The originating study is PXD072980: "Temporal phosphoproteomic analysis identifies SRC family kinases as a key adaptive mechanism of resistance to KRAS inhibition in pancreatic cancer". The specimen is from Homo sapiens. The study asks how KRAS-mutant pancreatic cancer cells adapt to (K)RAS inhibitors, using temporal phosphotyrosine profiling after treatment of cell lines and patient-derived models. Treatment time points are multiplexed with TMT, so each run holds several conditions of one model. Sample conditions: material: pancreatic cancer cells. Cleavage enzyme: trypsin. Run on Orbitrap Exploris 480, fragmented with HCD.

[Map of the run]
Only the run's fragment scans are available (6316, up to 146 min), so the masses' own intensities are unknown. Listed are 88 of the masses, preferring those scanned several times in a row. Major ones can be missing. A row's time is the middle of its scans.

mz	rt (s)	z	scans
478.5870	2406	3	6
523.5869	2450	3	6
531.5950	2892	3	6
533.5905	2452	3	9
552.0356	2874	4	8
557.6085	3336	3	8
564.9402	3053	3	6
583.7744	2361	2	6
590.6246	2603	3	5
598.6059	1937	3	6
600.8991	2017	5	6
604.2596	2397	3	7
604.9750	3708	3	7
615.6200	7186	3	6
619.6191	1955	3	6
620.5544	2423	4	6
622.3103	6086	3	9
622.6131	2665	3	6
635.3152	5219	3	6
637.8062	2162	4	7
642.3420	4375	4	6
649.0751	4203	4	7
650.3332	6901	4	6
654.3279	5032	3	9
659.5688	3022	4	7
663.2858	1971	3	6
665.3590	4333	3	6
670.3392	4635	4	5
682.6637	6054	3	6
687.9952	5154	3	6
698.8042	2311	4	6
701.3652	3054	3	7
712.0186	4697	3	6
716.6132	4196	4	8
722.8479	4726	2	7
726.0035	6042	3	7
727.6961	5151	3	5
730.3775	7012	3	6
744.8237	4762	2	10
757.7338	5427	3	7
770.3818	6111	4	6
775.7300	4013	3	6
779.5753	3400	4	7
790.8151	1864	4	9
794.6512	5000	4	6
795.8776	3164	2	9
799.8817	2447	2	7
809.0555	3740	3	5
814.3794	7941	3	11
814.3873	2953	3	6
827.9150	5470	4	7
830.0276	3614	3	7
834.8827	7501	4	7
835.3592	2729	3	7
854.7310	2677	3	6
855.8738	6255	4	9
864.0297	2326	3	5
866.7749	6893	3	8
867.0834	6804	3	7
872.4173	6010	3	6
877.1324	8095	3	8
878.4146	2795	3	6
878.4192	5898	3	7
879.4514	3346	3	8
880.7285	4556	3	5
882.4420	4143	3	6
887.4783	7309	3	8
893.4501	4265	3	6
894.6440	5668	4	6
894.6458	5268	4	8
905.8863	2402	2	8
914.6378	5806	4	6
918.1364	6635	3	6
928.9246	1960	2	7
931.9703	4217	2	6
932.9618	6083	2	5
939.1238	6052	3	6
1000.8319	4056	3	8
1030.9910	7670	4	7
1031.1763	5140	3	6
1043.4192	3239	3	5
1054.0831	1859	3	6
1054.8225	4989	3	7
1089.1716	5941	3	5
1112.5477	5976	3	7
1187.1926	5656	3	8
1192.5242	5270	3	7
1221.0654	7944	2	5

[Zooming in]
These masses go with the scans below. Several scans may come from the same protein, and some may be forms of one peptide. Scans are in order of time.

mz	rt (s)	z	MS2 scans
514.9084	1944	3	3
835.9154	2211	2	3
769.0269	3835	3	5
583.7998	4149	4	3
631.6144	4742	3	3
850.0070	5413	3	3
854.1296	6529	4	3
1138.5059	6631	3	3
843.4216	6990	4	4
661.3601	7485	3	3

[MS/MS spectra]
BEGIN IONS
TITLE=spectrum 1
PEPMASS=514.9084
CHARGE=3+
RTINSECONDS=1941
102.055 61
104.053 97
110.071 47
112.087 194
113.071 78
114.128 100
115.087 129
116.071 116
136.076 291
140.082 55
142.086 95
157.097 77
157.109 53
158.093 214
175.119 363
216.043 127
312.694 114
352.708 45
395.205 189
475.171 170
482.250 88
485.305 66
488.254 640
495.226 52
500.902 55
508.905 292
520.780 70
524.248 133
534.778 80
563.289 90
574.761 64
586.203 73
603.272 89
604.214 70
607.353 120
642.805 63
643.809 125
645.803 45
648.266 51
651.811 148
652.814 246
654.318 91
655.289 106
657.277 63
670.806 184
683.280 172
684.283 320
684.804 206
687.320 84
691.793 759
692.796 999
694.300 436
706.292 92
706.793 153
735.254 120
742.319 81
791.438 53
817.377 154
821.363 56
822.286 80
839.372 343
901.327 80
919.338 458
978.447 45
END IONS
Fragment matches:
mz,ion
102.055,immonium E
104.053,immonium M
112.087,immonium R-NH3
136.076,immonium Y
157.109,y1-H2O
158.093,y1-NH3
175.119,y1
216.043,immonium Y(ph)
312.694,b2++
352.708,b3-NH3++
475.171,y3
482.250,parent-H3PO4+++
508.905,parent-H2O+++
534.778,b6++
563.289,b7++
586.203,y4-H2O
604.214,y4
607.353,b2-NH3
684.804,b8++
735.254,y5
791.438,b4-NH3
822.286,y6
901.327,y7-H2O
919.338,y7
Peptide: [+304.2071]-YRPSMEGY[+79.9663]R
Confidence: 99%
Could also be: none found

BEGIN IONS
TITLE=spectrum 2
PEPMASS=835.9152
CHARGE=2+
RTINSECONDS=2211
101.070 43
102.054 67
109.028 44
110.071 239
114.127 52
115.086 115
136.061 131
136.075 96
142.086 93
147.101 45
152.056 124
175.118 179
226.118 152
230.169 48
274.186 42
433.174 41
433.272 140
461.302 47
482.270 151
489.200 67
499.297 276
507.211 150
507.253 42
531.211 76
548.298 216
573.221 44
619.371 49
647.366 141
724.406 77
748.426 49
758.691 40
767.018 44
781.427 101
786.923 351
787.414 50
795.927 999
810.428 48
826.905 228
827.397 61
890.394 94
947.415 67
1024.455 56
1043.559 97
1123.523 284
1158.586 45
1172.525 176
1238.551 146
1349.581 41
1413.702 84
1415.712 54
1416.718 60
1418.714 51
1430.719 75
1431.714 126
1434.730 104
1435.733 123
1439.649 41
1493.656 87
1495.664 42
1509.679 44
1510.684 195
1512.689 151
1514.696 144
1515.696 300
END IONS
Fragment matches:
mz,ion
101.070,immonium Q
136.075,immonium Y
175.118,y1
274.186,y2
433.272,b1
482.270,y4-NH3
499.297,y4
548.298,b2
619.371,a3
647.366,b3
724.406,y6
781.427,y7
786.923,parent-H3PO4++
826.905,parent-H2O++
827.397,parent-NH3++
890.394,b4
947.415,b5
1024.455,y8
1123.523,y9
1172.525,b7
1238.551,y10
Peptide: [+304.2071]-QDVY[+79.9663]GPQPQVR
Confidence: 99%
Could also be: none found

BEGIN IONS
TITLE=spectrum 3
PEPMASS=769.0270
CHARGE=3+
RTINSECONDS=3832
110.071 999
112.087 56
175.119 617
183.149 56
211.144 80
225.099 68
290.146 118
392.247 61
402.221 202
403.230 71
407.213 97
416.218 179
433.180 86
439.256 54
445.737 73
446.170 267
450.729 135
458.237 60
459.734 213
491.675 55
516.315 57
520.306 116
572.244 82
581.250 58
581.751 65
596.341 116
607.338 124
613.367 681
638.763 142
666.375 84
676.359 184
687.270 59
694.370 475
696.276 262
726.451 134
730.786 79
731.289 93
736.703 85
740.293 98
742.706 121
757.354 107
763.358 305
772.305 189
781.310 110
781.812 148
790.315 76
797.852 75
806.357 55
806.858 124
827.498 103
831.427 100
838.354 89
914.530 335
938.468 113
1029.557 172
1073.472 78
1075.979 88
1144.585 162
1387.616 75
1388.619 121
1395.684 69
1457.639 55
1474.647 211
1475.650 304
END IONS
Fragment matches:
mz,ion
110.071,immonium H
112.087,immonium R-NH3
175.119,y1
183.149,int(LP-CO)
211.144,int(LP)
225.099,int(SH)
290.146,y2
392.247,b1
403.230,y3
407.213,b5-H2O++
416.218,b5++
439.256,int(PLID)
450.729,b6-H2O++
459.734,b6++
516.315,y4
520.306,b2
572.244,b7-H2O++
581.250,b7++
581.751,b7++ 13C
596.341,y5-NH3
607.338,b3
613.367,y5
638.763,b8++
666.375,a4
676.359,b4-H2O
687.270,b9-H2O++
694.370,b4
696.276,b9++
726.451,y6
730.786,b10-H2O++
731.289,b10-H2O++ 13C
763.358,parent-NH3+++
781.310,b11-H2O++
781.812,b11-H2O++ 13C
790.315,b11++
806.357,y13++
827.498,y7
831.427,b5
914.530,y8
1029.557,y9
1144.585,y10
1387.616,y11
1388.619,y11 13C
1474.647,y12
1475.650,y12 13C
Peptide: [+304.2071]-SQSSHSY[+79.9663]DDSTLPLIDR
Confidence: 99%
Could also be: none found

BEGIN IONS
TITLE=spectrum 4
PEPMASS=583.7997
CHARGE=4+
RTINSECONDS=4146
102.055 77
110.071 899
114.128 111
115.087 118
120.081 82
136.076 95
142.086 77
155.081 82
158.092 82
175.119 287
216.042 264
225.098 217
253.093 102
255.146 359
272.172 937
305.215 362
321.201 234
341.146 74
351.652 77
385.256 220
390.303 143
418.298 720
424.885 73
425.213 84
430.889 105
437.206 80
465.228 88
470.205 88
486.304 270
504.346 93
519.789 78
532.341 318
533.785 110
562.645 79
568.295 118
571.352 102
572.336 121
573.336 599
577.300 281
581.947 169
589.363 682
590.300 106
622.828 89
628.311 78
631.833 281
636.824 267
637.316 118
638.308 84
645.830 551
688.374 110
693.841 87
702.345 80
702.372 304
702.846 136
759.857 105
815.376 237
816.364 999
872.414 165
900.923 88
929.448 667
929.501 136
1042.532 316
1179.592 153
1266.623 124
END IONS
Fragment matches:
mz,ion
110.071,immonium H
136.076,immonium Y
155.081,int(GP)
158.092,y1-NH3
175.119,y1
216.042,immonium Y(ph)
225.098,int(HS)
253.093,int(DH)
255.146,y2-NH3
272.172,y2
305.215,whole tag
341.146,int(PQD)
385.256,y3
390.303,a1
418.298,b1
430.889,b9+++
465.228,y7++
470.205,int(LLY[+79.9663])
486.304,y4
504.346,a2
532.341,b2
533.785,b7++
568.295,b8-H2O++
571.352,b3-H2O
572.336,b3-NH3
573.336,y5
577.300,b8++
581.947,y14+++
589.363,b3
590.300,y9++
636.824,b9-H2O++
637.316,b9-NH3++
645.830,b9++
702.345,y11++
702.372,b10++
702.846,y11++ 13C
759.857,y12++
815.376,y13-NH3++
816.364,y6
872.414,y14++
900.923,y15++
929.448,y7
929.501,b6
1042.532,y8
1179.592,y9
1266.623,y10
Peptide: [+304.2071]-LNGPQDHSHLLY[+79.9663]STIPR
Confidence: 99%
Could also be: none found

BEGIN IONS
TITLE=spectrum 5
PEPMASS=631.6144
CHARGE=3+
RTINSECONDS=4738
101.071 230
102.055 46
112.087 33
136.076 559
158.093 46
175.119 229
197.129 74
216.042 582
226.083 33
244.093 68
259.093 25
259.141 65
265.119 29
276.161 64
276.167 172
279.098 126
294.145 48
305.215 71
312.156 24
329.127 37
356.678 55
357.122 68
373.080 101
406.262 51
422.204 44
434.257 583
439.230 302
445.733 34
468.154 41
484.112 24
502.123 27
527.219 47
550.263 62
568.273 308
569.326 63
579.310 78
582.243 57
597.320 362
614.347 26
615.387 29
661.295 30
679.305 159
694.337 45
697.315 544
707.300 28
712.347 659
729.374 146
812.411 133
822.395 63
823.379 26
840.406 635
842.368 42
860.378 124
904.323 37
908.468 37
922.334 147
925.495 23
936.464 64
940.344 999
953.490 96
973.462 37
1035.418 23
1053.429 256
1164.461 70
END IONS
Fragment matches:
mz,ion
101.071,immonium Q
102.055,immonium E
112.087,immonium R-NH3
136.076,immonium Y
158.093,y1-NH3
175.119,y1
216.042,immonium Y(ph)
244.093,int(DQ)
259.093,int(EE)
259.141,y2-NH3
265.119,int(YT)
276.167,y2
279.098,int(YD)
305.215,whole tag
329.127,int(LY[+79.9663]-CO)
357.122,int(LY[+79.9663])
373.080,int(Y[+79.9663]E)
406.262,a1
422.204,y3-NH3
434.257,b1
439.230,y3
484.112,int(Y[+79.9663]EE-H2O)
502.123,int(Y[+79.9663]EE)
527.219,y7++
550.263,y4-H2O
568.273,y4
569.326,a2
579.310,b2-H2O
582.243,y8-H2O++
597.320,b2
679.305,y5-H2O
694.337,b3-H2O
697.315,y5
712.347,b3
812.411,a4
822.395,b4-H2O
823.379,b4-NH3
840.406,b4
922.334,y6-H2O
925.495,a5
936.464,b5-NH3
940.344,y6
953.490,b5
1035.418,y7-H2O
1053.429,y7
1164.461,y8-NH3
Peptide: [+304.2071]-EYDQLY[+79.9663]EEYTR
Confidence: 99%
Could also be: none found

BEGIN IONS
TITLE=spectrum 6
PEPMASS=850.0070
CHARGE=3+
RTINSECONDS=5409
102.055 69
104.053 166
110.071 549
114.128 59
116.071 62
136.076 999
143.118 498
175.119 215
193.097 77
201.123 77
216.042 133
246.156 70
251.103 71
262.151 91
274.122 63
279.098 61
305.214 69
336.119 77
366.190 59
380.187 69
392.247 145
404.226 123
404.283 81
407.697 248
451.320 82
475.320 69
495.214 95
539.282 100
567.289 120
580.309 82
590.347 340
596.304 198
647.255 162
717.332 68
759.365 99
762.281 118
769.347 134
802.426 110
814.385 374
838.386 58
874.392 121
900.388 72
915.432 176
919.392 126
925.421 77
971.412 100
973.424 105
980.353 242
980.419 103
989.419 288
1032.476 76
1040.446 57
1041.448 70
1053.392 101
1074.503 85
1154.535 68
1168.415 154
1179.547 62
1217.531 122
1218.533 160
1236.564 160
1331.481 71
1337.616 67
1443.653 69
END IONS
Fragment matches:
mz,ion
104.053,immonium M
136.076,immonium Y
175.119,y1
216.042,immonium Y(ph)
246.156,y2
305.214,whole tag
336.119,int(GYD)
392.247,b1
404.226,y4
539.282,b2
596.304,b3
647.255,y5
759.365,b4
762.281,y6
874.392,b5
925.421,b6-CH4SO
971.412,b6-H2O
980.353,y8
989.419,b6
1168.415,y10
1217.531,b8
1218.533,b8 13C
1331.481,y11
Peptide: [+304.2071]-SM[+15.9949]GYDDLDYGMMSDY[+79.9663]GTAR
Confidence: 98%
Could also be: none found

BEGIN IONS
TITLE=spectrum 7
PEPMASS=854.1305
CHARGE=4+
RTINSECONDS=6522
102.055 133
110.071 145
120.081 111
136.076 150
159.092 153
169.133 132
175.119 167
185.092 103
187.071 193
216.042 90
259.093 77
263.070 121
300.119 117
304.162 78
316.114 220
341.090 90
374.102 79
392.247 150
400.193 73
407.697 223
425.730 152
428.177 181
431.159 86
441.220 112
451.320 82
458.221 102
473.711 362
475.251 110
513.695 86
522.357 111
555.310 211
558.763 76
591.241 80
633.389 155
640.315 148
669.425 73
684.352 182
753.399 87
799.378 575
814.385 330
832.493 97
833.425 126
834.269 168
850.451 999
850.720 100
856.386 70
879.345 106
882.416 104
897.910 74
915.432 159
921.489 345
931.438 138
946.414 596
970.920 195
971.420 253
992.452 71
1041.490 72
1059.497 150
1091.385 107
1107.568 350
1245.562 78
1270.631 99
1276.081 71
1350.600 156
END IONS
Fragment matches:
mz,ion
102.055,immonium E
110.071,immonium H
136.076,immonium Y
159.092,immonium W
175.119,y1
185.092,int(PS)
187.071,int(GE)
216.042,immonium Y(ph)
259.093,int(EE)
263.070,int(DM[+15.9949])
300.119,int(PSD)
304.162,y2
316.114,int(GEE)
392.247,b1
425.730,y7++
428.177,int(PSDQ)
441.220,y3
555.310,b2
591.241,int(PSDQY)
640.315,y5
684.352,b3
753.399,y6
799.378,b4
833.425,y7-NH3
834.269,int(PSDQYY[+79.9663])
850.451,y7
882.416,b5-CH4SO
921.489,y8
946.414,b5
970.920,y15++
971.420,y15++ 13C
1041.490,b6-H2O
1059.497,b6
1107.568,y9
1245.562,b8
1350.600,y10
Peptide: [+304.2071]-SYEDM[+15.9949]IGEEVPSDQYY[+79.9663]WAPLAQHER
Confidence: 50%
Could also be: [+304.2071]-SYEDM[+15.9949]IGEEVPSDQY[+79.9663]YWAPLAQHER, probability 45%
Localization is not certain.

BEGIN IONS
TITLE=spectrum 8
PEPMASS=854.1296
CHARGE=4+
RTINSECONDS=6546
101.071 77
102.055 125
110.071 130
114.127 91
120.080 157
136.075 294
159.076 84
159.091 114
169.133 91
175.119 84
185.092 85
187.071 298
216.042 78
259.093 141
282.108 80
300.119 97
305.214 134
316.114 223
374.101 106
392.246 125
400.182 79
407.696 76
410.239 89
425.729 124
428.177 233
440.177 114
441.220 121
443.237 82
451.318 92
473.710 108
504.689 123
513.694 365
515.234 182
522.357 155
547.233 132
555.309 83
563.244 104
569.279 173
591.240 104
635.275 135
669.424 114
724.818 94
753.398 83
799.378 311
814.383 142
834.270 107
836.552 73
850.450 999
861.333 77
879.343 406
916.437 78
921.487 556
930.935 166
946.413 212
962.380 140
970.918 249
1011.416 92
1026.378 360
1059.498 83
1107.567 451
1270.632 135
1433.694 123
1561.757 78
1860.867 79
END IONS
Fragment matches:
mz,ion
101.071,immonium Q
102.055,immonium E
110.071,immonium H
136.075,immonium Y
159.076,int(GE-CO)
159.091,immonium W
175.119,y1
185.092,int(PS)
187.071,int(GE)
216.042,immonium Y(ph)
259.093,int(EE)
282.108,int(PSD-H2O)
300.119,int(PSD)
305.214,whole tag
316.114,int(GEE)
392.246,b1
410.239,int(PLAQ)
425.729,y7++
428.177,int(PSDQ)
441.220,y3
569.279,y4
591.240,int(PSDQY)
635.275,b2
753.398,y6
850.450,y7
861.333,b4-H2O
879.343,b4
921.487,y8
930.935,y15++
962.380,b5-CH4SO
1026.378,b5
1107.567,y9
1270.632,y10
1433.694,y11
1561.757,y12
1860.867,y15
Peptide: [+304.2071]-SY[+79.9663]EDM[+15.9949]IGEEVPSDQYYWAPLAQHER
Confidence: 99%
Could also be: none found

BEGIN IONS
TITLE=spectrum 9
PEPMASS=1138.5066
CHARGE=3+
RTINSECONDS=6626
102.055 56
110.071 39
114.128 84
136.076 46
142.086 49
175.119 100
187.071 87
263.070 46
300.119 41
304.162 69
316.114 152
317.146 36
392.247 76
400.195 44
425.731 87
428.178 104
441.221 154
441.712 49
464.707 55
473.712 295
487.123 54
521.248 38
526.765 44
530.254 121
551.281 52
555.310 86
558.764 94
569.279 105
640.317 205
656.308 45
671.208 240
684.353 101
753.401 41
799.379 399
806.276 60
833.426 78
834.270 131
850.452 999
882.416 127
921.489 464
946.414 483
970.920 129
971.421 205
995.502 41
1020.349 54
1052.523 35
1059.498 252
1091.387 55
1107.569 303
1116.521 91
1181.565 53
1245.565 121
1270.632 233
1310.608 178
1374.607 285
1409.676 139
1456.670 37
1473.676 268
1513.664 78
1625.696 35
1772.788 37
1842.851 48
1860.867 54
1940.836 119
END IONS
The same neutral mass as scan 8, at another charge. A modification may sit on another residue here, which would move the fragments between the two sites. Shared peaks include that scan's y3, y4, y6, y7, y7++, y8, y9 and y10.
Fragment matches:
mz,ion
102.055,immonium E
110.071,immonium H
136.076,immonium Y
175.119,y1
187.071,int(GE)
263.070,int(DM[+15.9949])
300.119,int(PSD)
304.162,y2
316.114,int(GEE)
392.247,b1
425.731,y7++
428.178,int(PSDQ)
441.221,y3
487.123,int(DQY[+79.9663])
555.310,b2
569.279,y4
640.317,y5
671.208,int(PSDQY[+79.9663])
684.353,b3
753.401,y6
799.379,b4
833.426,y7-NH3
834.270,int(PSDQY[+79.9663]Y)
850.452,y7
882.416,b5-CH4SO
921.489,y8
946.414,b5
970.920,y15++
971.421,y15++ 13C
995.502,b6-CH4SO
1052.523,b7-CH4SO
1059.498,b6
1107.569,y9
1116.521,b7
1181.565,b8-CH4SO
1245.565,b8
1270.632,y10
1310.608,b9-CH4SO
1374.607,b9
1409.676,b10-CH4SO
1473.676,b10
1513.664,y11
1772.788,b13
1940.836,y15
Peptide: [+304.2071]-SYEDM[+15.9949]IGEEVPSDQY[+79.9663]YWAPLAQHER
Confidence: 98%
Could also be: none found

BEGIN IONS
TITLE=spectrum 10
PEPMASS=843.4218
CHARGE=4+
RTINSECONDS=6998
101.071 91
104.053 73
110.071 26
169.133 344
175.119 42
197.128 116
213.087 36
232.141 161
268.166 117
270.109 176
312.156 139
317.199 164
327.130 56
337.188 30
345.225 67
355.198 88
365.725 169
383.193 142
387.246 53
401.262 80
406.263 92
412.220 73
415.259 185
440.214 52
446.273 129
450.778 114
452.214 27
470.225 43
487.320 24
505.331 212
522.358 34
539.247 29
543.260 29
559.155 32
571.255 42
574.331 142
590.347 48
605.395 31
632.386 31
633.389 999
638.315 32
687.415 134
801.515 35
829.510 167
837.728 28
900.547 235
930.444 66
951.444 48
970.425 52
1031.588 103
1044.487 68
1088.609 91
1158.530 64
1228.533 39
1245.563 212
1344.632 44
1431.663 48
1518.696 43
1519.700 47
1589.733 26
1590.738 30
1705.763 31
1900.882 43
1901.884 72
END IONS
Fragment matches:
mz,ion
101.071,immonium Q
104.053,immonium M
169.133,int(PV-CO)
175.119,y1
197.128,int(PV)
213.087,int(PD)
232.141,y2
268.166,int(PVA)
270.109,int(GPD)
312.156,int(PVD)
327.130,int(GPDG)
345.225,y3
383.193,int(PDGL)
406.263,b1
446.273,y4
470.225,int(PVDAS)
487.320,b2-H2O
505.331,b2
559.155,int(SNNY[+79.9663])
571.255,y9-NH3++
574.331,y5
605.395,a3
633.389,b3
687.415,y6
801.515,a5
829.510,b5
900.547,b6
930.444,y7
1031.588,b7
1044.487,y8
1088.609,b8
1158.530,y9
1228.533,y10-NH3
1245.563,y10
1344.632,y11
1431.663,y12
1518.696,y13
1519.700,y13 13C
1589.733,y14
1590.738,y14 13C
1900.882,y17
1901.884,y17 13C
Peptide: [+304.2071]-TVQPVAMGPDGLPVDASSVSNNY[+79.9663]IQTLGR
Confidence: 99%
Could also be: none found

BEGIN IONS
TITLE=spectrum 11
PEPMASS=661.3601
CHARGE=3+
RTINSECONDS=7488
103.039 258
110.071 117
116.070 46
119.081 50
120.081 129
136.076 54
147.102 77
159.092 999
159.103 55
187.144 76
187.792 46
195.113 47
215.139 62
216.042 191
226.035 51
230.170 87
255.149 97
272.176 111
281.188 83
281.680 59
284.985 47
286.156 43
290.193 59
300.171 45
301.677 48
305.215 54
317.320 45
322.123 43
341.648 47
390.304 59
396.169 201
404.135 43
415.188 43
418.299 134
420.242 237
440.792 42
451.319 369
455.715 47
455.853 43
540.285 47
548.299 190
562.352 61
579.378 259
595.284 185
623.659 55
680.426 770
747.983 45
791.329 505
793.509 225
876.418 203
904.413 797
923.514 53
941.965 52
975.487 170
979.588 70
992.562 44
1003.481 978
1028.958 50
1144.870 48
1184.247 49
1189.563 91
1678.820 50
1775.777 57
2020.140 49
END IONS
Fragment matches:
mz,ion
136.076,immonium Y
159.092,immonium W
187.144,int(LT-CO)
215.139,int(LT)
216.042,immonium Y(ph)
272.176,int(WL-CO)
281.680,y2-NH3++
286.156,int(VW)
290.193,y2++
300.171,int(WL)
305.215,whole tag
420.242,b1
451.319,y1
548.299,b2
562.352,y2-NH3
579.378,y2
680.426,y3
791.329,b3
793.509,y4
876.418,a4
904.413,b4
975.487,a5
979.588,y5
1003.481,b5
1189.563,b6
Peptide: [+304.2071]-DQY[+79.9663]LVWLTQK[+304.2071]
Confidence: 99%
Could also be: none found

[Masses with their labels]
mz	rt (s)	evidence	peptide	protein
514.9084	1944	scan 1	[+304.2071]-YRPSMEGY[+79.9663]R	CTNND1
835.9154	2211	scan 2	[+304.2071]-QDVY[+79.9663]GPQPQVR	CTNND1
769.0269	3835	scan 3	[+304.2071]-SQSSHSY[+79.9663]DDSTLPLIDR	CTNND1
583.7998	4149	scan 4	[+304.2071]-LNGPQDHSHLLY[+79.9663]STIPR	CTNND1
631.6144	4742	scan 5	[+304.2071]-EYDQLY[+79.9663]EEYTR	PIK3R2
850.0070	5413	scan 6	[+304.2071]-SM[+15.9949]GYDDLDYGMMSDY[+79.9663]GTAR	CTNND1
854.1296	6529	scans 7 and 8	[+304.2071]-SY[+79.9663]EDM[+15.9949]IGEEVPSDQYYWAPLAQHER	CTNND1
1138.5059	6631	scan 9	[+304.2071]-SYEDM[+15.9949]IGEEVPSDQY[+79.9663]YWAPLAQHER	CTNND1
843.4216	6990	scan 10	[+304.2071]-TVQPVAMGPDGLPVDASSVSNNY[+79.9663]IQTLGR	CTNND1
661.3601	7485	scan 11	[+304.2071]-DQY[+79.9663]LVWLTQK[+304.2071]	PIK3R2

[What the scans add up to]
- Scans 1, 2, 3, 4, 6, 7, 8, 9 and 10: 7 peptides of Catenin delta-1 (CTNND1, O60716). These scans cover residues 85-101, 152-180, 241-249, 254-264, 288-306, 320-344 and 859-875 of its 968 residues.
- Scans 5 and 11: 2 peptides of Phosphatidylinositol 3-kinase regulatory subunit beta (PIK3R2, O00459). These scans cover residues 459-469 and 575-584 of its 728 residues.